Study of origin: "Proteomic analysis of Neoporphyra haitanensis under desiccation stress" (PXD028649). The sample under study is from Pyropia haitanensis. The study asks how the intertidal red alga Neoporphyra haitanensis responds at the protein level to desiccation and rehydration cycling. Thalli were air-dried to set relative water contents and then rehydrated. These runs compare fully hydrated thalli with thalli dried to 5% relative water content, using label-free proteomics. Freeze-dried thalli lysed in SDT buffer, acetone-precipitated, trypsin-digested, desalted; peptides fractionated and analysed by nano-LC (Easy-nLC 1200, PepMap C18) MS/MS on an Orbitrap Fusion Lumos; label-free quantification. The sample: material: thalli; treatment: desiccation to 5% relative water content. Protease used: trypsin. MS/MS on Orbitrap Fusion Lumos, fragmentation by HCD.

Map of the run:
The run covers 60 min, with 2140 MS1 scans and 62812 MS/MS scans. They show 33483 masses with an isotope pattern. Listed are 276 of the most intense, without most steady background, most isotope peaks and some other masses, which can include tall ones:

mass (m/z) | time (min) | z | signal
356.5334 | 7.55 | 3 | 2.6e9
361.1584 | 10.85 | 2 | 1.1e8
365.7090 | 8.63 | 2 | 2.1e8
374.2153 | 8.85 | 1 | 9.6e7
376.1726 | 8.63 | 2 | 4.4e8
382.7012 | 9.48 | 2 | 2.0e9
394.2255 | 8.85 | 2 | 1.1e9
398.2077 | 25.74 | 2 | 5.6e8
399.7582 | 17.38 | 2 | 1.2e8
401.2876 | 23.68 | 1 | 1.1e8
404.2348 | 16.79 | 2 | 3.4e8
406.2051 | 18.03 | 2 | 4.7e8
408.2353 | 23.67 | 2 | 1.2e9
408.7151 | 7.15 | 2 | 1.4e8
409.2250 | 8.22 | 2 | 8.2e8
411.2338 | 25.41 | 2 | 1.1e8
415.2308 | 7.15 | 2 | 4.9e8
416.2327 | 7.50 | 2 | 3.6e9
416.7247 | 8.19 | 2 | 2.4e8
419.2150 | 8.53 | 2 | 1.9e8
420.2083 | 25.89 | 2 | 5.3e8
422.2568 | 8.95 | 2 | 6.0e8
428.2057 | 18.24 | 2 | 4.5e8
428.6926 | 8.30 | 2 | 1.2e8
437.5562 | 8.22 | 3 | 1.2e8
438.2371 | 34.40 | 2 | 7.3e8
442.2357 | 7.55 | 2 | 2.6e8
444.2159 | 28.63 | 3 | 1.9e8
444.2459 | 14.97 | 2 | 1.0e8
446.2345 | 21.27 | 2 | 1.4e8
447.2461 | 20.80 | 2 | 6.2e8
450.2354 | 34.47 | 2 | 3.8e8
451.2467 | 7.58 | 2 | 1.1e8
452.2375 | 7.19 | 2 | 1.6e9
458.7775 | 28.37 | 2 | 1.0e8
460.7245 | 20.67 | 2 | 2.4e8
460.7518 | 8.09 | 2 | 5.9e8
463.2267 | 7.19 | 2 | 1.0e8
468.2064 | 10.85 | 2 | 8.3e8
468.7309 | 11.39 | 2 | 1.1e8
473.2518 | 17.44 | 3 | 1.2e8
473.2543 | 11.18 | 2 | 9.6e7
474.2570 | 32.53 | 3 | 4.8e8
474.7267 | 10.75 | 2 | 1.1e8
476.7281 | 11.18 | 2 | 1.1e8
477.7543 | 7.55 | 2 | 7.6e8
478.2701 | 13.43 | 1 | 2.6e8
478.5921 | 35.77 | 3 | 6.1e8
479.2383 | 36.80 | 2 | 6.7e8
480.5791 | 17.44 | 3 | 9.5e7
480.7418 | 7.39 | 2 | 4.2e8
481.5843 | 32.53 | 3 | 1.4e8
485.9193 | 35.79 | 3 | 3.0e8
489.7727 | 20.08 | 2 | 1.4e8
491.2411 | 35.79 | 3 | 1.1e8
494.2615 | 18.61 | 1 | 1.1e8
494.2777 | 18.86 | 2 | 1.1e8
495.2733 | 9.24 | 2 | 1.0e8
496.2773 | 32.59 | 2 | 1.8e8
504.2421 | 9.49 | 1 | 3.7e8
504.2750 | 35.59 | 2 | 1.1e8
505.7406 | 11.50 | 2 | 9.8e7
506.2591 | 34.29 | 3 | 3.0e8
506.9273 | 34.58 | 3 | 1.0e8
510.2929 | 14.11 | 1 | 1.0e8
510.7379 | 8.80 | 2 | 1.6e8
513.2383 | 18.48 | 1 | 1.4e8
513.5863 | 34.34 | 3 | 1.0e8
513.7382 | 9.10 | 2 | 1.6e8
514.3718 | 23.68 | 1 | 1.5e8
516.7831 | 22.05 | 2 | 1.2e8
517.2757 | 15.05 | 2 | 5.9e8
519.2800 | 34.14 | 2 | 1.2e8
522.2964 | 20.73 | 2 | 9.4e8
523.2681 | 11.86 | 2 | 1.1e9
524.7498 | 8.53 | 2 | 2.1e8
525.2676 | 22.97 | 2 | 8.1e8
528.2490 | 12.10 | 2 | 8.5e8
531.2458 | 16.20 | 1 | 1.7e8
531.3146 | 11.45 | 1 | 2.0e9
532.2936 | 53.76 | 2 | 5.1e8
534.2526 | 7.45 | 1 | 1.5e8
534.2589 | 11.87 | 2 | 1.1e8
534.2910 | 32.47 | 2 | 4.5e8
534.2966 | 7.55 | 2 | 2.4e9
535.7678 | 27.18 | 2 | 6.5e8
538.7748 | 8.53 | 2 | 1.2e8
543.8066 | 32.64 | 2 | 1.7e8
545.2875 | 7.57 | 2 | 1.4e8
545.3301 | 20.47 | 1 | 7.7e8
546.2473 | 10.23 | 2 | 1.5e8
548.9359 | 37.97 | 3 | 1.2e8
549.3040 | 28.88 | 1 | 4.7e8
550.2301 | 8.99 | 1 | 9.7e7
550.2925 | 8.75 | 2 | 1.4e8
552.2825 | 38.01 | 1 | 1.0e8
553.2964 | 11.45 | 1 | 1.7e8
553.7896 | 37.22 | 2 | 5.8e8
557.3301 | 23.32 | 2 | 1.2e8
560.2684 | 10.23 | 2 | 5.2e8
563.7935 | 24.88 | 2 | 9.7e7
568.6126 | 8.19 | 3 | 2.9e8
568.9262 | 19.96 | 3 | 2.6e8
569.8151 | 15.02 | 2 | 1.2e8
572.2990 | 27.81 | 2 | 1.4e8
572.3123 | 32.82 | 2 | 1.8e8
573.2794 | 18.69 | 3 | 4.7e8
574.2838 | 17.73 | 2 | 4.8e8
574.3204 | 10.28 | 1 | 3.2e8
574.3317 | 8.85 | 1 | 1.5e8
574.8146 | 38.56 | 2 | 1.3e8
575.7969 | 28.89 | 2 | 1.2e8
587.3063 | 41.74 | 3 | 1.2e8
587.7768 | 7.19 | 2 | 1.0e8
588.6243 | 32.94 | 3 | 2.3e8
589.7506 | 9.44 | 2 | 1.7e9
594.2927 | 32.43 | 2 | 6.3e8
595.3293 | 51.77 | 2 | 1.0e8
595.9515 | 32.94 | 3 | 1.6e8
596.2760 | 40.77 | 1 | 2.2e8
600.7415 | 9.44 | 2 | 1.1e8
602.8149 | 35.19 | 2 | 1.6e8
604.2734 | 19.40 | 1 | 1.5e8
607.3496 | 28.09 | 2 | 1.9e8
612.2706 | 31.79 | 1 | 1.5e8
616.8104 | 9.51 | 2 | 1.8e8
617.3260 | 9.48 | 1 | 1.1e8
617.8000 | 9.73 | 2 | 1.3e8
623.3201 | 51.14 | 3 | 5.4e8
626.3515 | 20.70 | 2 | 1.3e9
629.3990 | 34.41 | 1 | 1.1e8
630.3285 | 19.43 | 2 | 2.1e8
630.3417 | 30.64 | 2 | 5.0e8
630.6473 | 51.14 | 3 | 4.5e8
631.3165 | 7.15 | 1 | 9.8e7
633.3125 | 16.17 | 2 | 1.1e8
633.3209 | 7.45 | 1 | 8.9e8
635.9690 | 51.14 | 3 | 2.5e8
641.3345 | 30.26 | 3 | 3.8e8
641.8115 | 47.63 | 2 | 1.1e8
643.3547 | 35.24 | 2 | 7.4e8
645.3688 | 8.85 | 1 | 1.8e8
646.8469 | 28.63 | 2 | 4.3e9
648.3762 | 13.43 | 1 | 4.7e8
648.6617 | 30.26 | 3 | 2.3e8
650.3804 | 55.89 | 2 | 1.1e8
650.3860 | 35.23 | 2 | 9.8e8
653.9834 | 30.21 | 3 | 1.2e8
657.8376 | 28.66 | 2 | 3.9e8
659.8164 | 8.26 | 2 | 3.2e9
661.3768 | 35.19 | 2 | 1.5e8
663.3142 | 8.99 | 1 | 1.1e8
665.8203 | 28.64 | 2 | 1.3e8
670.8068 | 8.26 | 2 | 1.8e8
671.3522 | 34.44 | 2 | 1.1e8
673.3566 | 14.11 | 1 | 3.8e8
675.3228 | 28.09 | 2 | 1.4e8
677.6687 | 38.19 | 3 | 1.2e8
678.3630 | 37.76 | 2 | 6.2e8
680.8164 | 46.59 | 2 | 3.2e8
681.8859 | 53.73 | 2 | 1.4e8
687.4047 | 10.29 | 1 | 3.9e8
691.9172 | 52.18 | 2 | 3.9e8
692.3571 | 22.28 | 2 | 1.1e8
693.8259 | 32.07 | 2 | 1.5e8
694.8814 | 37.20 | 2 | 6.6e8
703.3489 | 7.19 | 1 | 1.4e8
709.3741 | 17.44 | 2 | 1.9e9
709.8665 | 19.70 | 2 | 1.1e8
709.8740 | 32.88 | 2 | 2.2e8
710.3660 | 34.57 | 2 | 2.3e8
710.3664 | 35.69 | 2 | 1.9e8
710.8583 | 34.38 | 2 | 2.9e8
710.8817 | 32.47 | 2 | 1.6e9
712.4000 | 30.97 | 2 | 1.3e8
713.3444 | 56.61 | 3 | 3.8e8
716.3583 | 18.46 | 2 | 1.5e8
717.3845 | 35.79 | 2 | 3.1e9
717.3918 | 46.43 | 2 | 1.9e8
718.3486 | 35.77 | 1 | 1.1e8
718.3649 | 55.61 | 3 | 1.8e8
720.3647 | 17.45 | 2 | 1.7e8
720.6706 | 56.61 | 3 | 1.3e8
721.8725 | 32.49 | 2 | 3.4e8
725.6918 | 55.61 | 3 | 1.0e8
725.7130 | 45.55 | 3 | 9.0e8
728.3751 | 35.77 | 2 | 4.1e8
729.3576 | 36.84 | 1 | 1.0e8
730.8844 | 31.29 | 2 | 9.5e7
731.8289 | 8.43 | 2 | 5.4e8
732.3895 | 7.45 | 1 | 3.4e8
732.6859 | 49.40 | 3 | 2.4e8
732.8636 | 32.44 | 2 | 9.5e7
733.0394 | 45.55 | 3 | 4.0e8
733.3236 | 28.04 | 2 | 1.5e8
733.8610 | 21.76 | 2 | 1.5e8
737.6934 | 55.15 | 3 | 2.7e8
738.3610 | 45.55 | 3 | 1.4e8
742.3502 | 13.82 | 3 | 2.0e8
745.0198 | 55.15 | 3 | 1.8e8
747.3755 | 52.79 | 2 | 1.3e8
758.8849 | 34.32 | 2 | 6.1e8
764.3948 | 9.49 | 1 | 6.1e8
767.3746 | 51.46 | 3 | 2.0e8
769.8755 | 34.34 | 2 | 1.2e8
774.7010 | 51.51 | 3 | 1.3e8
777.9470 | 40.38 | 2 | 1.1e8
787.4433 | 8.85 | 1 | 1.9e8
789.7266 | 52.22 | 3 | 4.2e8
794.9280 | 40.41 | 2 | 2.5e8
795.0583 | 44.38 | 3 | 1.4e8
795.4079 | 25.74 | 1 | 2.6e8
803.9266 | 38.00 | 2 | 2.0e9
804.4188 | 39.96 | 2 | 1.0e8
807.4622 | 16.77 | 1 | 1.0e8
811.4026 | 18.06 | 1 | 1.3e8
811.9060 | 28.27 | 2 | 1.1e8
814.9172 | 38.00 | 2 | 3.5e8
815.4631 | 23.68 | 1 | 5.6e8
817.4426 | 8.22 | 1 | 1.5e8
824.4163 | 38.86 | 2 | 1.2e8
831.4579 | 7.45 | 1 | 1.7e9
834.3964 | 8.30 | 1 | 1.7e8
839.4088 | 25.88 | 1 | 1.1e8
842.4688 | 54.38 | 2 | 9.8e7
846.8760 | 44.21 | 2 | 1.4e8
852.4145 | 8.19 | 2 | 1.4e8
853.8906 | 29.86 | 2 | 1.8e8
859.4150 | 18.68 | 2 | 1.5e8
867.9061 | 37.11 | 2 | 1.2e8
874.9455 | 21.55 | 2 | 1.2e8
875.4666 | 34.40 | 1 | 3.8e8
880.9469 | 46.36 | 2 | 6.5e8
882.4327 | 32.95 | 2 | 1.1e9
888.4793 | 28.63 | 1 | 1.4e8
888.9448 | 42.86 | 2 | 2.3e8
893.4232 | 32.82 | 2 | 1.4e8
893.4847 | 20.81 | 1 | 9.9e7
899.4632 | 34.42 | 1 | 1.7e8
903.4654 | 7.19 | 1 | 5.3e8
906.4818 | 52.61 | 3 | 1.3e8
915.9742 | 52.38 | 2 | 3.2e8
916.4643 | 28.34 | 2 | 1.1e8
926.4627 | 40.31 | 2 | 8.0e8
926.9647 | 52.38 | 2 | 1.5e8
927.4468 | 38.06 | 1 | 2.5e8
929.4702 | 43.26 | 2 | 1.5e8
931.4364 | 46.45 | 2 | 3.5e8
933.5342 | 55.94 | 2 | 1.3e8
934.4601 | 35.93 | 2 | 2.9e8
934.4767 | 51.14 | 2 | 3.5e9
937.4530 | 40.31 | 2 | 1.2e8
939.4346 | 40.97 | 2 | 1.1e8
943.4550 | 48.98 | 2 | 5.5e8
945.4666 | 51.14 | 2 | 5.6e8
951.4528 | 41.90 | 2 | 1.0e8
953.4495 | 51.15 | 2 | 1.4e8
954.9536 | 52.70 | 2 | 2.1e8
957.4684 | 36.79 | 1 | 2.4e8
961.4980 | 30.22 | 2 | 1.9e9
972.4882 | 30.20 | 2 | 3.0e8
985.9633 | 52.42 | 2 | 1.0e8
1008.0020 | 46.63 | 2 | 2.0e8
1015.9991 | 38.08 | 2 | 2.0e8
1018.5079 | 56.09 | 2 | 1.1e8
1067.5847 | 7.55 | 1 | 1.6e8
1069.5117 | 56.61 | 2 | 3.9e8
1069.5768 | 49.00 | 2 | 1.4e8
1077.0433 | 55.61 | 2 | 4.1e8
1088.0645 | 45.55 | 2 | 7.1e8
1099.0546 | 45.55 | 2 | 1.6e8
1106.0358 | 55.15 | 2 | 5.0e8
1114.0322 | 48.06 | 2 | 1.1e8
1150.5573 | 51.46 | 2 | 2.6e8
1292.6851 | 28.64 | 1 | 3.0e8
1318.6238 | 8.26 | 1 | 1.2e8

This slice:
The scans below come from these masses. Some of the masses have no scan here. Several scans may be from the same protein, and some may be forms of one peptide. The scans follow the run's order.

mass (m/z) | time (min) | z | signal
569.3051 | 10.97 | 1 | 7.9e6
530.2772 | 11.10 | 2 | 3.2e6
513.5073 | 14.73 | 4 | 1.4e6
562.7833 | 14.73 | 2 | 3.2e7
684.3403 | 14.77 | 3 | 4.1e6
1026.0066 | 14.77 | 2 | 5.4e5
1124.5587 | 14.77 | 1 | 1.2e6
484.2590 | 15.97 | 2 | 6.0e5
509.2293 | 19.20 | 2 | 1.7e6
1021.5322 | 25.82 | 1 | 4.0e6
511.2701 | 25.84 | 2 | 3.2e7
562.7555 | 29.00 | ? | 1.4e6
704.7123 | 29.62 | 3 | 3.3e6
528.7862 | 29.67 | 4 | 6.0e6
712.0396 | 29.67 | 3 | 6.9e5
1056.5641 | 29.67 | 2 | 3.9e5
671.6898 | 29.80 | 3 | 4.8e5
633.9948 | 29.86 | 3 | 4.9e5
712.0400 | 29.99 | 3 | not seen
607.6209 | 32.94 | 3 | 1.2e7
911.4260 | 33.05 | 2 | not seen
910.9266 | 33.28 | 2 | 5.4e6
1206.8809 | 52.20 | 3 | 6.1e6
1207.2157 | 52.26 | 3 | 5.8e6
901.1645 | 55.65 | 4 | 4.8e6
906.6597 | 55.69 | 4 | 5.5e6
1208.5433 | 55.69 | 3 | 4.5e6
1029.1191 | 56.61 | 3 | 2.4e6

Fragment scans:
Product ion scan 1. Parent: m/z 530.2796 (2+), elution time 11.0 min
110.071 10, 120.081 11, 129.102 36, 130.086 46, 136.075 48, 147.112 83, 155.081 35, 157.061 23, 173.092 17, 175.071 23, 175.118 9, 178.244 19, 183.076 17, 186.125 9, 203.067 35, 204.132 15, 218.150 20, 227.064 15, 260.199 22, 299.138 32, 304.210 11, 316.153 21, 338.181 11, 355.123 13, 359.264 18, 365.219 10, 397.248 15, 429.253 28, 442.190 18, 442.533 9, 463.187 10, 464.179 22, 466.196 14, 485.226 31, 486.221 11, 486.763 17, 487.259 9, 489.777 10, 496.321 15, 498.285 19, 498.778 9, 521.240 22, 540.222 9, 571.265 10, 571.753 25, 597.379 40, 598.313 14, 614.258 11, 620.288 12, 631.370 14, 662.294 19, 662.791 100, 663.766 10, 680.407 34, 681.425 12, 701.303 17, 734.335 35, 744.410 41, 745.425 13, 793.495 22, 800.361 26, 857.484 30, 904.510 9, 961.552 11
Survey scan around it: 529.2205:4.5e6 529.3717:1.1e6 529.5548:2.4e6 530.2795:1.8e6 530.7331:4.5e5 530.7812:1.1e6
Peptide matches:
* SDLM[Oxidation]THVIK (99%)
Source protein: Uncharacterized protein (I4F81_006331, A0ACC3C0V2, Pyropia yezoensis)
Annotated peaks: 110.07 [imm. H] | 129.10 [y1-H2O] | 130.09 [y1-NH3] | 147.11 [y1] | 175.07 [a2] | 203.07 [b2] | 260.20 [y2] | 316.15 [b3] | 338.18 [int THV] | 359.26 [y3] | 397.25 [y7-CH4SO 2+] | 429.25 [y7 2+] | 463.19 [b4] | 486.76 [y8 2+] | 496.32 [y4] | 498.29 [precursor-CH4SO 2+] | 597.38 [y5] | 680.41 [y6-CH4SO] | 701.30 [b6] | 744.41 [y6] | 793.50 [y7-CH4SO] | 800.36 [b7] | 857.48 [y7]

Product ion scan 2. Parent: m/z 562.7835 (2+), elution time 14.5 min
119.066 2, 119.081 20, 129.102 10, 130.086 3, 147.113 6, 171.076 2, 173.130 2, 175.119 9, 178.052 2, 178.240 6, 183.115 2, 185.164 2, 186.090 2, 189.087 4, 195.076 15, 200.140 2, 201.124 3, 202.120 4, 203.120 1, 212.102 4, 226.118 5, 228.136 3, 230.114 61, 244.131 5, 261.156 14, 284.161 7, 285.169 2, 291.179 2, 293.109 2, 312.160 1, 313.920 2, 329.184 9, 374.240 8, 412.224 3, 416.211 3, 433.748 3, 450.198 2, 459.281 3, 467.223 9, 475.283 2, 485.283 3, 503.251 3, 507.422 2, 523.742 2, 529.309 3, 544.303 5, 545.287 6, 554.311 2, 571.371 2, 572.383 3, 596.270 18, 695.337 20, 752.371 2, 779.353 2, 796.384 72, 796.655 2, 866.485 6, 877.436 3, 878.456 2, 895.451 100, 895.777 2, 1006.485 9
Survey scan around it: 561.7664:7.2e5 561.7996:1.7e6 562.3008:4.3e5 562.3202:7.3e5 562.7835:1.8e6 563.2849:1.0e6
Peptide matches:
* TQVTVEYER (99%)
Source protein: Uncharacterized protein (I4F81_006331, A0ACC3C0V2, Pyropia yezoensis)
Annotated peaks: 173.13 [int VT-CO] | 175.12 [y1] | 183.12 [int VT-H2O] | 200.14 [int QV-CO] | 201.12 [int VT] | 202.12 [a2] | 212.10 [b2-H2O] | 228.14 [int QV] | 230.11 [b2] | 329.18 [b3] | 412.22 [b4-H2O] | 450.20 [y3-NH3] | 467.22 [y3] | 503.25 [y8-H2O 2+] | 596.27 [y4] | 695.34 [y5] | 779.35 [y6-NH3] | 796.38 [y6] | 877.44 [y7-H2O] | 895.45 [y7] | 1006.49 [y8-NH3]

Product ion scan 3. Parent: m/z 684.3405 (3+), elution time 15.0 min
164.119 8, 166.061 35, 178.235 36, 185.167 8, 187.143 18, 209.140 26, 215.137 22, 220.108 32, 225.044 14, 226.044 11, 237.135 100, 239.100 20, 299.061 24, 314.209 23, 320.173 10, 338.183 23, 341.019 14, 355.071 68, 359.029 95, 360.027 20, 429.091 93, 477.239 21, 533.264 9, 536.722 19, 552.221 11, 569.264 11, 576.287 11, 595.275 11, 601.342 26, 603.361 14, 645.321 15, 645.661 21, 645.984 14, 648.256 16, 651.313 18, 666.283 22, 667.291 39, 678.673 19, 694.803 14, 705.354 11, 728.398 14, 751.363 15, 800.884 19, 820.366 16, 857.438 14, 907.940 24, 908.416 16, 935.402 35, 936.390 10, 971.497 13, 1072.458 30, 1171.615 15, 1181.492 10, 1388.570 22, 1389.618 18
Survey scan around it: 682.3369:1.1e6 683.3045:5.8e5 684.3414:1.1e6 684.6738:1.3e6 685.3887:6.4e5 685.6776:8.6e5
Peptide matches:
* VHTIVISTQHDDEVSNEK (99%)
Source protein: Uncharacterized protein (I4F81_006331, A0ACC3C0V2, Pyropia yezoensis)
Annotated peaks: 209.14 [a2] | 237.14 [b2] | 314.21 [int TIV] | 320.17 [b3-H2O] | 338.18 [b3] | 477.24 [y4] | 536.72 [y9 2+] | 678.67 [precursor-NH3 3+] | 694.80 [y12 2+] | 705.35 [y6] | 800.88 [y14 2+] | 820.37 [y7] | 907.94 [y16 2+] | 935.40 [y8] | 1072.46 [y9] | 1388.57 [y12]

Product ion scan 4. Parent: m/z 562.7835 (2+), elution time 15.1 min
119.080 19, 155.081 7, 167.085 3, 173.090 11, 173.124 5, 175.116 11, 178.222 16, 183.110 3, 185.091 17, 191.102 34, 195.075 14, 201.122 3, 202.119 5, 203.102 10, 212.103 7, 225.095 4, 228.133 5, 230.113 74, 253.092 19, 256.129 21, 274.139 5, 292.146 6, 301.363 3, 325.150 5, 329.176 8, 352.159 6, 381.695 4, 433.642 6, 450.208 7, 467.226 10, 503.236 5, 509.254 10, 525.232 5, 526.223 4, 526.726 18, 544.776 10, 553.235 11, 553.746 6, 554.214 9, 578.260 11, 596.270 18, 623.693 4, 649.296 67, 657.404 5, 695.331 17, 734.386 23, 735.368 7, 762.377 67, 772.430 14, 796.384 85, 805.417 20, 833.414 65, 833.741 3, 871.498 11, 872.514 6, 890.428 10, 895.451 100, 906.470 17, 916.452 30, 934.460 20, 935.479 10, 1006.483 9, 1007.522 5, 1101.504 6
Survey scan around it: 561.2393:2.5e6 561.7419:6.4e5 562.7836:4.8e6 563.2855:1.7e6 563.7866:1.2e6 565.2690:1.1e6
Same precursor as scan 2. The peaks in common include that scan's b2, b3, y1, y3, y4, y5, y6 and y7.
Peptide matches:
* TQVTVEYER (99%)
Source protein: Uncharacterized protein (I4F81_006331, A0ACC3C0V2, Pyropia yezoensis)
Annotated peaks: 175.12 [y1] | 202.12 [a2] | 212.10 [b2-H2O] | 230.11 [b2] | 329.18 [b3] | 467.23 [y3] | 578.26 [y4-H2O] | 596.27 [y4] | 695.33 [y5] | 796.38 [y6] | 895.45 [y7] | 1006.48 [y8-NH3]

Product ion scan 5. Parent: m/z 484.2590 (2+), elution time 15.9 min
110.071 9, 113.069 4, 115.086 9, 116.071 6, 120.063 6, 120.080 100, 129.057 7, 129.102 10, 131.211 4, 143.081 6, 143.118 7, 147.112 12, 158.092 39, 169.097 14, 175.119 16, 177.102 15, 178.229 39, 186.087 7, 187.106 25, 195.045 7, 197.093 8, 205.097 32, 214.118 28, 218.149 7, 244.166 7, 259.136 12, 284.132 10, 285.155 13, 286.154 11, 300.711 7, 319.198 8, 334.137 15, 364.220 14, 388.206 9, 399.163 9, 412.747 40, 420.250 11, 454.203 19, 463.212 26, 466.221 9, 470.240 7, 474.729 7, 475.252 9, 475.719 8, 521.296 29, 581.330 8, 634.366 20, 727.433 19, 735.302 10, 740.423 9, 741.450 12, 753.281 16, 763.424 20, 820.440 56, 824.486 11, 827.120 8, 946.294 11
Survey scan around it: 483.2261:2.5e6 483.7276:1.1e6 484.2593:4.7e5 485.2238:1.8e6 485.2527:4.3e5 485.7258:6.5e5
Peptide matches:
* FGEITTTAK (99%)
Source protein: Uncharacterized protein (I4F81_006331, A0ACC3C0V2, Pyropia yezoensis)
Annotated peaks: 120.08 [imm. F] | 129.10 [y1-H2O] | 147.11 [y1] | 177.10 [a2] | 205.10 [b2] | 218.15 [y2] | 319.20 [y3] | 334.14 [b3] | 420.25 [y4] | 475.25 [precursor-H2O 2+] | 521.30 [y5] | 634.37 [y6] | 763.42 [y7] | 820.44 [y8]

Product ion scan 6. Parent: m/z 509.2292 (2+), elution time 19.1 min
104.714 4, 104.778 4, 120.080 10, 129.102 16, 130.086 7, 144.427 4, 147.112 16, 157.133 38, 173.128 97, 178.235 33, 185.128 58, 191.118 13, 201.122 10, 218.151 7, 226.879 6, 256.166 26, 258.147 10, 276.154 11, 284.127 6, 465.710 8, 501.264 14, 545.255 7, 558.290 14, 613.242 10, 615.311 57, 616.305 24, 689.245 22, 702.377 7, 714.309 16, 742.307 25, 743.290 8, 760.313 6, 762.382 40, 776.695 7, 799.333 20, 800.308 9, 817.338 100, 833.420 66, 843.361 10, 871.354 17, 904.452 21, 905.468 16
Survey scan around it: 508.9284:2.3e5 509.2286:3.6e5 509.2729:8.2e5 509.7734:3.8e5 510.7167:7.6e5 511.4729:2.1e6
Peptide matches:
* SIGFDAEEK, carrying a sodium ion in place of a proton (+21.982 Da) at an undetermined site (90%)
Source protein: Uncharacterized protein (I4F81_006331, A0ACC3C0V2, Pyropia yezoensis)
Annotated peaks: 120.08 [imm. F] | 129.10 [y1-H2O] | 130.09 [y1-NH3] | 147.11 [y1] | 173.13 [a2] | 201.12 [b2] | 258.15 [b3] | 276.15 [y2] | 465.71 [y8 2+] | 613.24 [y5] | 714.31 [a7] | 742.31 [b7] | 743.29 [y6-NH3] | 760.31 [y6] | 799.33 [y7-H2O] | 800.31 [y7-NH3] | 817.34 [y7] | 871.35 [b8]

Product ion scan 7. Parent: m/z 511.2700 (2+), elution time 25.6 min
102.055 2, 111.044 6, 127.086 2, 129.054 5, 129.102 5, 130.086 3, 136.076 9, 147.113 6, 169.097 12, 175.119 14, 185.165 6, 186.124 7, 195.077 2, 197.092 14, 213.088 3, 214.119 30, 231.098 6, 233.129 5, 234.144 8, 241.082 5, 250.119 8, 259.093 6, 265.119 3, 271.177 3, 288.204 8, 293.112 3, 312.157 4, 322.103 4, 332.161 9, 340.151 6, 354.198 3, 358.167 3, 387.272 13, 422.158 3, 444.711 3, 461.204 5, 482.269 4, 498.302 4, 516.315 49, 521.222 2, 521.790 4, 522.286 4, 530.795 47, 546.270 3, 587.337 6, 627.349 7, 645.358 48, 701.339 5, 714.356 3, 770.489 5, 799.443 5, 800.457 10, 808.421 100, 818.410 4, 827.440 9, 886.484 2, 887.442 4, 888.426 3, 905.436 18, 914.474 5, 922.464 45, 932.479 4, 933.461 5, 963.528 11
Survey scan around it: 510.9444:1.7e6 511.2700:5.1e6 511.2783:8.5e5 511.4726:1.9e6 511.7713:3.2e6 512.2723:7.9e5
Peptide matches:
* VNYEEVIR (99%)
Source protein: Uncharacterized protein (I4F81_006331, A0ACC3C0V2, Pyropia yezoensis)
Annotated peaks: 102.06 [imm. E] | 136.08 [imm. Y] | 175.12 [y1] | 186.12 [a2] | 197.09 [b2-NH3] | 214.12 [b2] | 231.10 [int EE-CO] | 241.08 [int EE-H2O] | 259.09 [int EE] | 265.12 [int YE-CO] | 271.18 [y2-NH3] | 288.20 [y2] | 293.11 [int YE] | 387.27 [y3] | 422.16 [int YEE] | 498.30 [y4-H2O] | 516.32 [y4] | 521.22 [int YEEV] | 627.35 [y5-H2O] | 645.36 [y5] | 808.42 [y6] | 905.44 [y7-NH3] | 922.46 [y7]

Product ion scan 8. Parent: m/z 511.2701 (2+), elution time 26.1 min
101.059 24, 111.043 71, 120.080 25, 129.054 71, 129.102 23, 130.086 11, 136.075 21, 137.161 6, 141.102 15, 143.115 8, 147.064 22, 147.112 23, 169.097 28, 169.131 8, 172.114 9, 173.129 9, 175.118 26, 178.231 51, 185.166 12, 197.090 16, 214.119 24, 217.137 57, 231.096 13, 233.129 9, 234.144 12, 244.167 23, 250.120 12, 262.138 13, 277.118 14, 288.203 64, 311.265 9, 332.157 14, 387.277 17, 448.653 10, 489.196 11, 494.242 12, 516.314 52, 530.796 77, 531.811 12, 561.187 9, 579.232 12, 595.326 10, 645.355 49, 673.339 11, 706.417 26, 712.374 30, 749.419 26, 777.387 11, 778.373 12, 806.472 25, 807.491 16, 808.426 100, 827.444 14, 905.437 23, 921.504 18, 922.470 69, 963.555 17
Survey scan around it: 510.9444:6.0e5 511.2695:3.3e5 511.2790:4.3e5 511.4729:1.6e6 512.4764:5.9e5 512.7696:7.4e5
Same precursor as scan 7. Shared peaks include scan 7's b2, y1, y2, y3, y4, y5, y6 and y7.
Peptide matches:
* VNYEEVIR (99%)
Source protein: Uncharacterized protein (I4F81_006331, A0ACC3C0V2, Pyropia yezoensis)
Annotated peaks: 136.08 [imm. Y] | 175.12 [y1] | 197.09 [b2-NH3] | 214.12 [b2] | 288.20 [y2] | 387.28 [y3] | 489.20 [b4-NH3] | 516.31 [y4] | 645.36 [y5] | 808.43 [y6] | 905.44 [y7-NH3] | 922.47 [y7]

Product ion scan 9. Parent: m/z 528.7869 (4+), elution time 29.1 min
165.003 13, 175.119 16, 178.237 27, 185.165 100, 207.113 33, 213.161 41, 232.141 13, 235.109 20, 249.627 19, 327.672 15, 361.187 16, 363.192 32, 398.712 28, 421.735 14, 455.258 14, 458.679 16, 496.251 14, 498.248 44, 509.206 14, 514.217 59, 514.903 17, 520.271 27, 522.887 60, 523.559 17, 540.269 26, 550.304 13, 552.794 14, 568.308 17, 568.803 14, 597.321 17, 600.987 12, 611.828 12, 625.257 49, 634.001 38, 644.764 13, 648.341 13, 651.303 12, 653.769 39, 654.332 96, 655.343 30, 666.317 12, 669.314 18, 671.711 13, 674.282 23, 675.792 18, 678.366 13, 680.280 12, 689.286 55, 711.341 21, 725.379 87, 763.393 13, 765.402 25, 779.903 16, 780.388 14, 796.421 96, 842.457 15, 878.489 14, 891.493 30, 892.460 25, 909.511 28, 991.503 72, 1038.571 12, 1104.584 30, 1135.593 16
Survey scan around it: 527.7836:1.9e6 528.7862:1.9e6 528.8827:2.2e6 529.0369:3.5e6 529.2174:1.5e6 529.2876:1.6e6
Peptide matches:
* VLVELHAQSPEIAAGVHEGR (99%)
Source protein: Uncharacterized protein (I4F81_006331, A0ACC3C0V2, Pyropia yezoensis)
Annotated peaks: 175.12 [y1] | 185.17 [a2] | 213.16 [b2] | 232.14 [y2] | 249.63 [y4 2+] | 327.67 [y6 2+] | 361.19 [y3] | 363.19 [y7 2+] | 398.71 [y8 2+] | 455.26 [y9 2+] | 498.25 [y4] | 520.27 [y15 3+] | 568.31 [y11 2+] | 597.32 [y5] | 600.99 [y17 3+] | 611.83 [y12 2+] | 634.00 [y18 3+] | 654.33 [y6] | 725.38 [y7] | 779.90 [y15 2+] | 796.42 [y8] | 891.49 [y9-H2O] | 892.46 [y9-NH3] | 909.51 [y9] | 1135.59 [y11]

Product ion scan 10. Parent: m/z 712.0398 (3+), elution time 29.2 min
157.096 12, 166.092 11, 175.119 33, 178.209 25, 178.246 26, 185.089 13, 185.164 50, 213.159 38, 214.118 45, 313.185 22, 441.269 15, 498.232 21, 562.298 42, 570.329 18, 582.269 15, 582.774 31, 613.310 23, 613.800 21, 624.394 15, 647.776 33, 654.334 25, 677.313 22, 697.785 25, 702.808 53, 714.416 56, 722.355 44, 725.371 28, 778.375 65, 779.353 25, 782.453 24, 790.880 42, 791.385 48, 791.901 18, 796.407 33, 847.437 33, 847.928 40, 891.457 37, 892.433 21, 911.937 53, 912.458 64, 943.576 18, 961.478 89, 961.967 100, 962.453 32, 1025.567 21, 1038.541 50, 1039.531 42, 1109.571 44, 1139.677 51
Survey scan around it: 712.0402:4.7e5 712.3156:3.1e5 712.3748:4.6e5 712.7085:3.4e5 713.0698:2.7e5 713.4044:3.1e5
Compared with scan 9, this peptide measures about 21.98 Da heavier. Shared peaks include scan 9's b2, y1, y6, y7 and y8. Shifted by that mass, divided by the ion's charge: scan 9's y15 2+ to 790.88.
Peptide matches:
* VLVELHAQSPEIAAGVHEGR and a sodium ion in place of a proton (+21.982 Da), position not fixed by the fragments (90%)
Source protein: Uncharacterized protein (I4F81_006331, A0ACC3C0V2, Pyropia yezoensis)
Annotated peaks: 175.12 [y1] | 185.16 [a2] | 213.16 [b2] | 313.19 [int IAAG] | 441.27 [b4] | 498.23 [y4] | 613.31 [b11 2+] | 613.80 [y12-H2O 2+] | 654.33 [y6] | 722.36 [y14 2+] | 725.37 [y7] | 790.88 [y15 2+] | 791.39 [y15 2+ M+1] | 796.41 [y8] | 847.44 [y16 2+] | 911.94 [y17 2+] | 961.48 [y18 2+]

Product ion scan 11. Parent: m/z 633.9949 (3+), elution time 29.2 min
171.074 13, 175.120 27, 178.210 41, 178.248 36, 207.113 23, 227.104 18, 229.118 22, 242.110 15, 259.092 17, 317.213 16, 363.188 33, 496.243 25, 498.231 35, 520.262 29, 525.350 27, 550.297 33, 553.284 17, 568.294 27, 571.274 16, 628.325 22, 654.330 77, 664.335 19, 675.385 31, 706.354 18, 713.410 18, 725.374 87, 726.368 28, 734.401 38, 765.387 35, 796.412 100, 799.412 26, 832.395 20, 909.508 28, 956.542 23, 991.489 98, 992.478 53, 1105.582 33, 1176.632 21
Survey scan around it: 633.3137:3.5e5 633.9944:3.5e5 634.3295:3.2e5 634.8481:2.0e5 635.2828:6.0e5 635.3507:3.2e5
Against scan 9, this peptide measures about 212.16 Da lighter. The peaks in common include scan 9's y1, y6, y7, y7 2+, y8, y11 2+ and y15 3+.
Peptide matches:
* VELHAQSPEIAAGVHEGR (90%)
Source protein: Uncharacterized protein (I4F81_006331, A0ACC3C0V2, Pyropia yezoensis)
Annotated peaks: 175.12 [y1] | 227.10 [int PE] | 229.12 [b2] | 363.19 [y7 2+] | 496.24 [b9 2+] | 520.26 [y15 3+] | 550.30 [b5] | 568.29 [y11 2+] | 628.33 [precursor-NH3 3+] | 654.33 [y6] | 725.37 [y7] | 765.39 [b7] | 796.41 [y8] | 991.49 [b9]

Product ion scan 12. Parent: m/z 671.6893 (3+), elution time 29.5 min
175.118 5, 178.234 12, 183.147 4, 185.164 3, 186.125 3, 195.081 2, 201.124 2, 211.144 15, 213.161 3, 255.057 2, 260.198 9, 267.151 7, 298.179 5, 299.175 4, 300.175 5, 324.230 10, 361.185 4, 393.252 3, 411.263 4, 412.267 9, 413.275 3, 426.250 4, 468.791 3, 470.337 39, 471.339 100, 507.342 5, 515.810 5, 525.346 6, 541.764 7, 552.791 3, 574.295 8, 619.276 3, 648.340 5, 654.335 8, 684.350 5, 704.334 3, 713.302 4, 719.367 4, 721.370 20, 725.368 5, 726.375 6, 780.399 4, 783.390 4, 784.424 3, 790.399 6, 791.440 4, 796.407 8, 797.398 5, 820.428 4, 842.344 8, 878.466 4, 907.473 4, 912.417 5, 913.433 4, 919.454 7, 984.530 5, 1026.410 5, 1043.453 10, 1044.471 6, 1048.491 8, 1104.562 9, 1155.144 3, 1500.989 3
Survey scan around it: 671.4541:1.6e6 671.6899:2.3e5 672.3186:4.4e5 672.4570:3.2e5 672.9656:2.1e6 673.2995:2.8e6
Relative to scan 9, the neutral mass is about 99.07 Da lighter. Recurring here: that scan's y1, y3, y6, y7 and y8.
Peptide matches:
* LVELHAQSPEIAAGVHEGR (90%)
Source protein: Uncharacterized protein (I4F81_006331, A0ACC3C0V2, Pyropia yezoensis)
Annotated peaks: 175.12 [y1] | 185.16 [a2] | 213.16 [b2] | 361.19 [y3] | 552.79 [b10 2+] | 654.34 [y6] | 725.37 [y7] | 791.44 [b7] | 796.41 [y8] | 878.47 [b8] | 1104.56 [b10]

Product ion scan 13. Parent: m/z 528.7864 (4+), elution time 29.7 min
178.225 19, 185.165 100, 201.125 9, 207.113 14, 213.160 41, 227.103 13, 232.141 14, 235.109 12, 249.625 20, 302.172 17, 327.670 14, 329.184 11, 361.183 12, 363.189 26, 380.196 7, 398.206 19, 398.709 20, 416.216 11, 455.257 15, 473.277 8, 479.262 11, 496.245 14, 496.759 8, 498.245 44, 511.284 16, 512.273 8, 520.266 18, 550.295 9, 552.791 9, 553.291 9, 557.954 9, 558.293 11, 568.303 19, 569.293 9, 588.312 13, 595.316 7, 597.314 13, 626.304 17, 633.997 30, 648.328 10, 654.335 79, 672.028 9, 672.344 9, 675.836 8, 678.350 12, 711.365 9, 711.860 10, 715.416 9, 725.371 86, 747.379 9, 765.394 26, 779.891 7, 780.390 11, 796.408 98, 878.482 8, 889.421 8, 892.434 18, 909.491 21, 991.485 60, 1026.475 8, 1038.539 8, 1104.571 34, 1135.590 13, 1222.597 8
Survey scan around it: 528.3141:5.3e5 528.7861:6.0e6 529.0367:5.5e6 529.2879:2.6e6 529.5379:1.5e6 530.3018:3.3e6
Same precursor as scan 9. Recurring here: that scan's y8 2+, y9, y9 2+, y11, y11 2+, y15 2+, y15 3+ and y18 3+.
Peptide matches:
* VLVELHAQSPEIAAGVHEGR (99%)
Source protein: Uncharacterized protein (I4F81_006331, A0ACC3C0V2, Pyropia yezoensis)
Annotated peaks: 185.17 [a2] | 213.16 [b2] | 227.10 [int PE] | 232.14 [y2] | 249.63 [y4 2+] | 327.67 [y6 2+] | 361.18 [y3] | 363.19 [y7 2+] | 380.20 [int ELH] | 398.71 [y8 2+] | 455.26 [y9 2+] | 479.26 [int VELH] | 498.25 [y4] | 520.27 [y15 3+] | 557.95 [y16 3+] | 558.29 [y16 3+ M+1] | 568.30 [y11 2+] | 597.31 [y5] | 634.00 [y18 3+] | 654.34 [y6] | 675.84 [y13 2+] | 711.37 [y14 2+] | 711.86 [y14 2+ M+1] | 725.37 [y7] | 779.89 [y15 2+] | 780.39 [y15 2+ M+1] | 796.41 [y8] | 892.43 [y17-NH3 2+] | 909.49 [y9] | 1038.54 [y10] | 1135.59 [y11]

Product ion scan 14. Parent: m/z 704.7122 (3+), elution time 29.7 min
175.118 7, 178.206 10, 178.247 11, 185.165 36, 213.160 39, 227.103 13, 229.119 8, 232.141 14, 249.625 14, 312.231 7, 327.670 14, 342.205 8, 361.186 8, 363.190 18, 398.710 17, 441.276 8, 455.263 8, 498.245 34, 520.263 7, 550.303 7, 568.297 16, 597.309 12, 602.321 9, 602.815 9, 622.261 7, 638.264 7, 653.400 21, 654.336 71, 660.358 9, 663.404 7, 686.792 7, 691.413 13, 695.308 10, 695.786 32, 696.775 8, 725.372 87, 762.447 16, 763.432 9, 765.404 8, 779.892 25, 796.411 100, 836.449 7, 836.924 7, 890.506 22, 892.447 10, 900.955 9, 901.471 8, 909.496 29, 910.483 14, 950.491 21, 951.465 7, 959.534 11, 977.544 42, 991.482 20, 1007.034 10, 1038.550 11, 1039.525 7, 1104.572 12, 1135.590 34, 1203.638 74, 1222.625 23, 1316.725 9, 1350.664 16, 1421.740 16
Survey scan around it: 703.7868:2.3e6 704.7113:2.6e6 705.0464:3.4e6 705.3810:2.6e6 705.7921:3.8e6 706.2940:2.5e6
The same neutral mass as scan 13, at another charge and at about the same time. The peaks in common include scan 13's y7 2+, y8, y8 2+, y9, y10, y11, y11 2+ and y15 2+.
Peptide matches:
* VLVELHAQSPEIAAGVHEGR (99%)
Source protein: Uncharacterized protein (I4F81_006331, A0ACC3C0V2, Pyropia yezoensis)
Annotated peaks: 175.12 [y1] | 185.17 [a2] | 213.16 [b2] | 227.10 [int PE] | 229.12 [int VE] | 232.14 [y2] | 249.63 [y4 2+] | 312.23 [b3] | 327.67 [y6 2+] | 342.21 [int LVE] | 361.19 [y3] | 363.19 [y7 2+] | 398.71 [y8 2+] | 441.28 [b4] | 498.25 [y4] | 568.30 [y11 2+] | 597.31 [y5] | 602.32 [b11 2+] | 602.82 [y12-H2O 2+] | 654.34 [y6] | 691.41 [b6] | 725.37 [y7] | 762.45 [b7] | 779.89 [y15 2+] | 796.41 [y8] | 890.51 [b8] | 900.96 [y17 2+] | 909.50 [y9] | 950.49 [y18 2+] | 959.53 [b9-H2O] | 977.54 [b9] | 1007.03 [y19 2+] | 1038.55 [y10] | 1135.59 [y11] | 1203.64 [b11] | 1222.63 [y12] | 1316.73 [b12] | 1350.66 [y13] | 1421.74 [y14]

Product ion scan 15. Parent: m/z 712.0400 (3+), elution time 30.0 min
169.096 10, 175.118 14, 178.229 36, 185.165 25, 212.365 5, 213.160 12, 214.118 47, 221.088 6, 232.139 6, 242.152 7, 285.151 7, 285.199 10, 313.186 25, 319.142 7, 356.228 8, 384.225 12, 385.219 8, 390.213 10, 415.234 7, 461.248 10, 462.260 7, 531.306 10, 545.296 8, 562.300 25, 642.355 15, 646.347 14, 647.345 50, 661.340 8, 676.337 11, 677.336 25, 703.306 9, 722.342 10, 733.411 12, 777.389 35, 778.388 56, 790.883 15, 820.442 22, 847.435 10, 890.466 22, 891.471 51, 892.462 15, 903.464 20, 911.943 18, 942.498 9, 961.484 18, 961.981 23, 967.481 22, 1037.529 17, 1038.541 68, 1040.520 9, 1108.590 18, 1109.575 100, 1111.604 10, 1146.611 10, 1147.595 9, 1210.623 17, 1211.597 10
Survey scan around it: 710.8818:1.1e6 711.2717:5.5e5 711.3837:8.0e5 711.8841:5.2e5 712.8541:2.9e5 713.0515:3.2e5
Peptide matches:
* VLVELHAQSPEIAAGVHEGR with a sodium ion in place of a proton (+21.982 Da) (unlocalised) (40%)
Source protein: Uncharacterized protein (I4F81_006331, A0ACC3C0V2, Pyropia yezoensis), if the peptide is right
Annotated peaks: 175.12 [y1] | 185.17 [a2] | 213.16 [b2] | 232.14 [y2] | 313.19 [int IAAG] | 661.34 [b12-NH3 2+] | 722.34 [y14 2+] | 778.39 [y8-H2O] | 790.88 [y15 2+] | 847.44 [y16 2+] | 891.47 [y9-H2O] | 892.46 [y9-NH3] | 911.94 [y17 2+] | 961.48 [y18 2+] | 961.98 [y18 2+ M+1]

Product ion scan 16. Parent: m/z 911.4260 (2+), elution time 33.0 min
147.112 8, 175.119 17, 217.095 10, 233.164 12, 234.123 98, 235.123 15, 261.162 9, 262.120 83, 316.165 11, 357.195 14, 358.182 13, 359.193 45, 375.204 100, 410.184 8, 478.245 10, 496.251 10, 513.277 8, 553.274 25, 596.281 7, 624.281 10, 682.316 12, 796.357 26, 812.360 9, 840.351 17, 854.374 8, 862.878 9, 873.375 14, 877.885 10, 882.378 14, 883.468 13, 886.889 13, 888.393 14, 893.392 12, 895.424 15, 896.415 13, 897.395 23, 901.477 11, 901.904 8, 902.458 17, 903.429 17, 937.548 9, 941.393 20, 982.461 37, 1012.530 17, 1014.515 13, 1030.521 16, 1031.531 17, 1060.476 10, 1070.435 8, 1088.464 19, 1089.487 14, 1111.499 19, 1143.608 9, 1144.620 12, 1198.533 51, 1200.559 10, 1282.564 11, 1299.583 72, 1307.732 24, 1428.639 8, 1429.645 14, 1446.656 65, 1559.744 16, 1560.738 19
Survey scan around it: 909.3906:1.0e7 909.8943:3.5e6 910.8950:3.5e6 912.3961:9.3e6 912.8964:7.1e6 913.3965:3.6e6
Peptide matches:
* NFLFTSESVNEGHPDK with an M+1 precursor (99%)
Source protein: Uncharacterized protein (I4F81_006331, A0ACC3C0V2, Pyropia yezoensis)
Annotated peaks: 147.11 [y1] | 233.16 [int FL-CO] | 234.12 [a2] | 261.16 [int FL] | 262.12 [b2] | 357.20 [b3-H2O] | 358.18 [b3-NH3] | 359.19 [y3] | 375.20 [b3] | 478.25 [y4-H2O] | 496.25 [y4] | 553.27 [y5] | 682.32 [y6] | 796.36 [y7] | 895.42 [y8] | 982.46 [y9] | 1111.50 [y10] | 1198.53 [y11] | 1282.56 [y12-NH3] | 1299.58 [y12] | 1428.64 [y13-H2O] | 1429.65 [y13-NH3] | 1446.66 [y13] | 1559.74 [y14] | 1560.74 [y14 M+1]

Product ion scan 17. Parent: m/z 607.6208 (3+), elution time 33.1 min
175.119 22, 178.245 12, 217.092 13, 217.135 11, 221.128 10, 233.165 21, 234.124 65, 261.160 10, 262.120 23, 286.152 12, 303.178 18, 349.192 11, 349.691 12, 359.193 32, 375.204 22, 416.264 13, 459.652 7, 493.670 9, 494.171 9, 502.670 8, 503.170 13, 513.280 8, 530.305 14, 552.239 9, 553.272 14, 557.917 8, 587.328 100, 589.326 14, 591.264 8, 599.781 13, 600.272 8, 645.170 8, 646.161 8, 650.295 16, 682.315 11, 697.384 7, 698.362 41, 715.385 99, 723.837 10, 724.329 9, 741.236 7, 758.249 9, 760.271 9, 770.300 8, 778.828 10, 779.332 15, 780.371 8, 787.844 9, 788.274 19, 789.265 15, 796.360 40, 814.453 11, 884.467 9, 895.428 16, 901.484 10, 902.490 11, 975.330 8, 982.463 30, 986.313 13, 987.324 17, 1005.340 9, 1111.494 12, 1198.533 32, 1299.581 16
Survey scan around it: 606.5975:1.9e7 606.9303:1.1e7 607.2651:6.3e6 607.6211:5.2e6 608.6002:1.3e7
Peptide matches:
* NFLFTSESVNEGHPDK (99%)
Source protein: Uncharacterized protein (I4F81_006331, A0ACC3C0V2, Pyropia yezoensis)
Annotated peaks: 234.12 [a2] | 262.12 [b2] | 359.19 [y3] | 375.20 [b3] | 553.27 [y5] | 591.26 [y11-NH3 2+] | 599.78 [y11 2+] | 650.30 [y12 2+] | 682.32 [y6] | 723.84 [y13 2+] | 779.33 [y7-NH3] | 780.37 [b14 2+] | 796.36 [y7] | 895.43 [y8] | 982.46 [y9] | 1111.49 [y10] | 1198.53 [y11] | 1299.58 [y12]

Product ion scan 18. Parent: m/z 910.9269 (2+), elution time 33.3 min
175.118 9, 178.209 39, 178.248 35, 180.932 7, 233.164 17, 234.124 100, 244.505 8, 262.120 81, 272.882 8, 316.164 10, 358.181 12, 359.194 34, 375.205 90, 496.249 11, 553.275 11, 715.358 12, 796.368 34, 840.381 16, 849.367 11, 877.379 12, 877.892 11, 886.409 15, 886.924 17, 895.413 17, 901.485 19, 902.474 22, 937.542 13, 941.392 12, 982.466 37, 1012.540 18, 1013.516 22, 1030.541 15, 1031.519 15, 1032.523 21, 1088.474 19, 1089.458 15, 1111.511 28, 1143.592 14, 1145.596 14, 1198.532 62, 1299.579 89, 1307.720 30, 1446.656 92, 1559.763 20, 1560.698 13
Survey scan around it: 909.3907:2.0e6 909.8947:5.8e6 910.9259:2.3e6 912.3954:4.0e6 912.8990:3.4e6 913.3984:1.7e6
The same neutral mass as scan 17, in a different charge state and at about the same time. Shared peaks include that scan's y3, y5, y7, y8, y9, y10, y11 and y12.
Peptide matches:
* NFLFTSESVNEGHPDK (99%)
Source protein: Uncharacterized protein (I4F81_006331, A0ACC3C0V2, Pyropia yezoensis)
Annotated peaks: 234.12 [a2] | 262.12 [b2] | 358.18 [b3-NH3] | 359.19 [y3] | 375.21 [b3] | 496.25 [y4] | 553.28 [y5] | 796.37 [y7] | 895.41 [y8] | 982.47 [y9] | 1111.51 [y10] | 1198.53 [y11] | 1299.58 [y12] | 1446.66 [y13] | 1559.76 [y14]

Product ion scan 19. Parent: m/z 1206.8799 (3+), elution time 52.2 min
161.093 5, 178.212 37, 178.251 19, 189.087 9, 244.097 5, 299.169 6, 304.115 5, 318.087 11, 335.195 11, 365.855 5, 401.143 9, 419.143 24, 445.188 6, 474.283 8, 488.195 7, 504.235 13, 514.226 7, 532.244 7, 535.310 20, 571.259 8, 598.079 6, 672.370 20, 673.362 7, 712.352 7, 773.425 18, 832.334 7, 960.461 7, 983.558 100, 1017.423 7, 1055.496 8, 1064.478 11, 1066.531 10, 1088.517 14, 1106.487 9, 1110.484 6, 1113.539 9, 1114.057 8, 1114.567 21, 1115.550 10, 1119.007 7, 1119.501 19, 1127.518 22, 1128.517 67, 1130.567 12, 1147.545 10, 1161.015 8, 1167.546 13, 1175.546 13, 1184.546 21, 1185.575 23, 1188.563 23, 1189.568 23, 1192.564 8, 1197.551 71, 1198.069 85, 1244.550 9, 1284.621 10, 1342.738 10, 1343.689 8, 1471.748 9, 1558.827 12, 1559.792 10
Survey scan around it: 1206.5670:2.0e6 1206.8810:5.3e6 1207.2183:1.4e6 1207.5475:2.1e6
Peptide matches:
* TSDDLGAGDQGIM[Oxidation]FGYATNESEDLMPLTHSLSTK with an M+1 precursor (70%)
* TSDDLGAGDQGIMFGYATNESEDLM[Oxidation]PLTHSLSTK with an M+1 precursor (10%)
* TSDDLGAGDQGIMFGYATN[Deamidated]ESEDLM[Oxidation]PLTHSLSTK (10%)
Source protein: Uncharacterized protein (I4F81_006331, A0ACC3C0V2, Pyropia yezoensis)
Annotated peaks for the first candidate: 161.09 [a2] | 189.09 [b2] | 304.12 [b3] | 335.20 [y3] | 419.14 [b4] | 535.31 [y5] | 672.37 [y6] | 773.43 [y7] | 832.33 [b9] | 983.56 [y9] | 1017.42 [b11] | 1088.52 [y20-H2O 2+] | 1471.75 [y13]

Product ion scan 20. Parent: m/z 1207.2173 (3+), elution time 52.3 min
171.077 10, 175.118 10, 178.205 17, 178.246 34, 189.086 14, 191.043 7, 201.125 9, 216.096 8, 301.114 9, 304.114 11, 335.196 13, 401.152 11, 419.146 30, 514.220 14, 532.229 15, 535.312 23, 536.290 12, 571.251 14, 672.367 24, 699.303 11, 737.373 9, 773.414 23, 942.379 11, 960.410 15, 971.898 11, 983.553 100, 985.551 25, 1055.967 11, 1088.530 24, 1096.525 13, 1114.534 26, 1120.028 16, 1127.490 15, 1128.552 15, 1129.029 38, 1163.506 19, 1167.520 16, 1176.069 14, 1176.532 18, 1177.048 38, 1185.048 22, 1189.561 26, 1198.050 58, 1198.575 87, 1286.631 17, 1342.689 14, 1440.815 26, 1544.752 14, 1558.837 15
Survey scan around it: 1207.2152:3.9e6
Peptide matches:
* TSDDLGAGDQGIM[Oxidation]FGYATNESEDLMPLTHSLSTK with an M+2 precursor (70%)
* TSDDLGAGDQGIMFGYATNESEDLM[Oxidation]PLTHSLSTK with an M+2 precursor (15%)
Source protein: Uncharacterized protein (I4F81_006331, A0ACC3C0V2, Pyropia yezoensis)
Annotated peaks for the first candidate: 171.08 [b2-H2O] | 189.09 [b2] | 301.11 [int GDQ] | 304.11 [b3] | 335.20 [y3] | 419.15 [b4] | 514.22 [b5-H2O] | 532.23 [b5] | 535.31 [y5] | 672.37 [y6] | 699.30 [b8-H2O] | 773.41 [y7] | 942.38 [b10-H2O] | 960.41 [b10] | 983.55 [y9] | 1088.53 [y20-H2O 2+] | 1342.69 [y12]

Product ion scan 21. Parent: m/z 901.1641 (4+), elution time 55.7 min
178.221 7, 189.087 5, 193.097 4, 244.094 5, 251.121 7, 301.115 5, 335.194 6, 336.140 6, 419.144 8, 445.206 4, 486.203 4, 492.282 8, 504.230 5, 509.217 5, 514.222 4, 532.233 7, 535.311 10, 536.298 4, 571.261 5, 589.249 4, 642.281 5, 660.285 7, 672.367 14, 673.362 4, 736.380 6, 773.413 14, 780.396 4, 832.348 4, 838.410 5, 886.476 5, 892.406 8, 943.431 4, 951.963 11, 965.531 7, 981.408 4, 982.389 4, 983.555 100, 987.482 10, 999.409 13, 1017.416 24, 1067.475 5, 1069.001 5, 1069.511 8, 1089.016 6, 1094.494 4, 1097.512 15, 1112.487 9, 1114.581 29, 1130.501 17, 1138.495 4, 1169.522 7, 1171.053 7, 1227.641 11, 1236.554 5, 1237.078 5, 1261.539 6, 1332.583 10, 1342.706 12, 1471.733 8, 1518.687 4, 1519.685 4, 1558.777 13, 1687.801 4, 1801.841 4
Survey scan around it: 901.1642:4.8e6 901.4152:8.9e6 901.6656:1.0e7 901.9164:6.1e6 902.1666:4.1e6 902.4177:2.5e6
Peptide matches:
* TSDDLGAGDQGIMFGYATNESEDLMPLTHSLSTK (99%)
Source protein: Uncharacterized protein (I4F81_006331, A0ACC3C0V2, Pyropia yezoensis)
Annotated peaks: 189.09 [b2] | 244.09 [int DQ] | 301.12 [int GDQ] | 335.19 [y3] | 336.14 [int MFG] | 419.14 [b4] | 492.28 [y9 2+] | 504.23 [a5] | 514.22 [b5-H2O] | 532.23 [b5] | 535.31 [y5] | 589.25 [b6] | 642.28 [b7-H2O] | 660.29 [b7] | 672.37 [y6] | 736.38 [y13 2+] | 773.41 [y7] | 832.35 [b9] | 951.96 [y17 2+] | 965.53 [y9-H2O] | 983.56 [y9] | 987.48 [y18 2+] | 999.41 [b11-H2O] | 1017.42 [b11] | 1069.00 [y19 2+] | 1069.51 [y19 2+ M+1] | 1089.02 [y20-NH3 2+] | 1097.51 [y20 2+] | 1112.49 [b12-H2O] | 1114.58 [y10] | 1130.50 [b12] | 1171.05 [y21 2+] | 1261.54 [b13] | 1342.71 [y12] | 1471.73 [y13] | 1558.78 [y14] | 1687.80 [y15] | 1801.84 [y16]

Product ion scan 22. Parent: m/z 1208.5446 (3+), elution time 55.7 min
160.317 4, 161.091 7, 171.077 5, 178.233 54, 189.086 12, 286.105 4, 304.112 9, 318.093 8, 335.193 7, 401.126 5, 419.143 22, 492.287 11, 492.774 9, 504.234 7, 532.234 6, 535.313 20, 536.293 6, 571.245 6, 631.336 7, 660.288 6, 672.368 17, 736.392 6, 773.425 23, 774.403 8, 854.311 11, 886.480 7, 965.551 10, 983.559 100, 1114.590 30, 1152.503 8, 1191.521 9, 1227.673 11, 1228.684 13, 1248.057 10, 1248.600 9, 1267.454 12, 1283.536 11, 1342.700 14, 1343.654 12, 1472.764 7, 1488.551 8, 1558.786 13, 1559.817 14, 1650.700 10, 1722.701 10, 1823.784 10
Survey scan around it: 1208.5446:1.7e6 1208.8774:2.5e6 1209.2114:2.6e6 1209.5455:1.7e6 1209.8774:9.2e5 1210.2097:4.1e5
Against scan 21, the neutral mass is about 21.98 Da heavier. Shared peaks include that scan's y6, y7, y9, y9 2+, y10, y12, y13 2+ and y14. Moved by the same mass: scan 21's b12 to 1152.50, b13 to 1283.54.
Peptide matches:
* TSDDLGAGDQGIMFGYATNESEDLMPLTHSLSTK and a sodium ion in place of a proton (+21.982 Da), position not fixed by the fragments (90%)
Source protein: Uncharacterized protein (I4F81_006331, A0ACC3C0V2, Pyropia yezoensis)
Annotated peaks: 161.09 [a2] | 171.08 [b2-H2O] | 189.09 [b2] | 286.11 [b3-H2O] | 304.11 [b3] | 318.09 [int SDD] | 335.19 [y3] | 401.13 [b4-H2O] | 419.14 [b4] | 492.29 [y9 2+] | 504.23 [a5] | 532.23 [b5] | 535.31 [y5] | 571.25 [b6-H2O] | 660.29 [b7] | 672.37 [y6] | 736.39 [y13 2+] | 773.43 [y7] | 854.31 [b9] | 965.55 [y9-H2O] | 983.56 [y9] | 1114.59 [y10] | 1152.50 [b12] | 1227.67 [y11] | 1228.68 [y11 M+1] | 1283.54 [b13] | 1342.70 [y12] | 1558.79 [y14] | 1650.70 [b16]

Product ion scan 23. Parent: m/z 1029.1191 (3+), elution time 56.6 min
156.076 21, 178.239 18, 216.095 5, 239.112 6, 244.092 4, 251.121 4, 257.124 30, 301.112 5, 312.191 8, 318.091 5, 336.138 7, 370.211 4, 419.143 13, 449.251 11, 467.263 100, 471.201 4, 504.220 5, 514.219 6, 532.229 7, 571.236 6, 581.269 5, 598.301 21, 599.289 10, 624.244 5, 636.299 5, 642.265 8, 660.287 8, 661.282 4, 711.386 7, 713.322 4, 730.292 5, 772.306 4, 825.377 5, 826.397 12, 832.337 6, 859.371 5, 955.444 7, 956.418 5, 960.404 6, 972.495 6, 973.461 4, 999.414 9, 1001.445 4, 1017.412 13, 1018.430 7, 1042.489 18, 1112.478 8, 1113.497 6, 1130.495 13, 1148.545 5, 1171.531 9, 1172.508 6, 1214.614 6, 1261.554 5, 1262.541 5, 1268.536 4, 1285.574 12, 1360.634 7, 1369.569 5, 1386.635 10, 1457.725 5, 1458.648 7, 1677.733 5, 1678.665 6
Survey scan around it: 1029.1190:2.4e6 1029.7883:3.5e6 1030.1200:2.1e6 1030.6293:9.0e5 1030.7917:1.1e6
Compared with scan 21, the neutral mass is about 516.29 Da lighter. Recurring here: scan 21's b4, b5, b7, b9, b11, b12 and b13. Shifted by that mass: scan 21's y6 to 156.08 (y1 here), y7 to 257.12 (y2 here), y9 to 467.26 (y4 here), y10 to 598.30 (y5 here), y12 to 826.40 (y7 here).
Peptide matches:
* TSDDLGAGDQGIMFGYATNESEDLMPLTH (99%)
Source protein: Uncharacterized protein (I4F81_006331, A0ACC3C0V2, Pyropia yezoensis)
Annotated peaks: 156.08 [y1] | 239.11 [y2-H2O] | 244.09 [int DQ] | 257.12 [y2] | 301.11 [int GDQ] | 312.19 [int PLT] | 336.14 [int MFG] | 370.21 [y3] | 419.14 [b4] | 449.25 [y4-H2O] | 467.26 [y4] | 514.22 [b5-H2O] | 532.23 [b5] | 571.24 [b6-H2O] | 598.30 [y5] | 642.27 [b7-H2O] | 660.29 [b7] | 711.39 [y6] | 826.40 [y7] | 832.34 [b9] | 955.44 [y8] | 960.40 [b10] | 999.41 [b11-H2O] | 1017.41 [b11] | 1042.49 [y9] | 1112.48 [b12-H2O] | 1130.50 [b12] | 1171.53 [y10] | 1261.55 [b13] | 1268.54 [y11-NH3] | 1285.57 [y11] | 1369.57 [y12-NH3] | 1386.64 [y12] | 1677.73 [y15]

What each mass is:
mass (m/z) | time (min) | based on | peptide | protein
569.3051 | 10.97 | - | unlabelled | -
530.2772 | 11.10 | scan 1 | SDLM[Oxidation]THVIK | Uncharacterized protein (A0ACC3C0V2)
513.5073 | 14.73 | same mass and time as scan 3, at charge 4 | VHTIVISTQHDDEVSNEK | Uncharacterized protein (A0ACC3C0V2)
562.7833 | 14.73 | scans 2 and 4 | TQVTVEYER | Uncharacterized protein (A0ACC3C0V2)
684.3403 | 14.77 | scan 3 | VHTIVISTQHDDEVSNEK | Uncharacterized protein (A0ACC3C0V2)
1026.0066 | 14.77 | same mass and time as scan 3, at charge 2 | VHTIVISTQHDDEVSNEK | Uncharacterized protein (A0ACC3C0V2)
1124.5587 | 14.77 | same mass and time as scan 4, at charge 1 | TQVTVEYER | Uncharacterized protein (A0ACC3C0V2)
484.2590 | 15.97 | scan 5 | FGEITTTAK | Uncharacterized protein (A0ACC3C0V2)
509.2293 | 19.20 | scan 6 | SIGFDAEEK plus a sodium ion in place of a proton (+21.982 Da), site not determined | Uncharacterized protein (A0ACC3C0V2)
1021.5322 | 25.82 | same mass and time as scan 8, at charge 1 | VNYEEVIR | Uncharacterized protein (A0ACC3C0V2)
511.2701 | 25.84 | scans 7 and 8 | VNYEEVIR | Uncharacterized protein (A0ACC3C0V2)
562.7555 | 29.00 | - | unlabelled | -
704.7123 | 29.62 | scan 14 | VLVELHAQSPEIAAGVHEGR | Uncharacterized protein (A0ACC3C0V2)
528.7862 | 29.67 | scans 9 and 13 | VLVELHAQSPEIAAGVHEGR | Uncharacterized protein (A0ACC3C0V2)
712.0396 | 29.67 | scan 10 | VLVELHAQSPEIAAGVHEGR, carrying a sodium ion in place of a proton (+21.982 Da) at an undetermined site | Uncharacterized protein (A0ACC3C0V2)
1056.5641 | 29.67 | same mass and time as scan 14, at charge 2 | VLVELHAQSPEIAAGVHEGR | Uncharacterized protein (A0ACC3C0V2)
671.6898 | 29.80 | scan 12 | LVELHAQSPEIAAGVHEGR | Uncharacterized protein (A0ACC3C0V2)
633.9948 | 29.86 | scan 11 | VELHAQSPEIAAGVHEGR | Uncharacterized protein (A0ACC3C0V2)
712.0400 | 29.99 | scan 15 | VLVELHAQSPEIAAGVHEGR + a sodium ion in place of a proton (+21.982 Da) (site open) (only a guess) | Uncharacterized protein (A0ACC3C0V2), if the peptide is right
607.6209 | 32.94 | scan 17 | NFLFTSESVNEGHPDK | Uncharacterized protein (A0ACC3C0V2)
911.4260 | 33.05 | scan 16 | NFLFTSESVNEGHPDK with an M+1 precursor | Uncharacterized protein (A0ACC3C0V2)
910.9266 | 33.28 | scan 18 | NFLFTSESVNEGHPDK | Uncharacterized protein (A0ACC3C0V2)
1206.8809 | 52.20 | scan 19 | TSDDLGAGDQGIM[Oxidation]FGYATNESEDLMPLTHSLSTK with an M+1 precursor (modification uncertain) | Uncharacterized protein (A0ACC3C0V2)
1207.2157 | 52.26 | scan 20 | TSDDLGAGDQGIM[Oxidation]FGYATNESEDLMPLTHSLSTK with an M+2 precursor (site uncertain) | Uncharacterized protein (A0ACC3C0V2)
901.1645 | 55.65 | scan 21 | TSDDLGAGDQGIMFGYATNESEDLMPLTHSLSTK | Uncharacterized protein (A0ACC3C0V2)
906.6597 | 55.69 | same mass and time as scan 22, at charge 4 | TSDDLGAGDQGIMFGYATNESEDLMPLTHSLSTK, carrying a sodium ion in place of a proton (+21.982 Da) at an undetermined site | Uncharacterized protein (A0ACC3C0V2)
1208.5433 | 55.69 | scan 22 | TSDDLGAGDQGIMFGYATNESEDLMPLTHSLSTK plus a sodium ion in place of a proton (+21.982 Da), site not determined | Uncharacterized protein (A0ACC3C0V2)
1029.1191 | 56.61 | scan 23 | TSDDLGAGDQGIMFGYATNESEDLMPLTH | Uncharacterized protein (A0ACC3C0V2)

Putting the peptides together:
- Scans 1, 2, 3, 4, 5, 6, 7, 8, 9, 10, 11, 12, 13, 14, 16, 17, 18, 19, 20, 21, 22 and 23: 12 peptides of Uncharacterized protein (I4F81_006331, A0ACC3C0V2, Pyropia yezoensis). These scans cover residues 9-24, 60-76, 81-89, 98-151, 174-182, 192-209 and 212-220 of its 387 residues. Scan 15 may belong here too.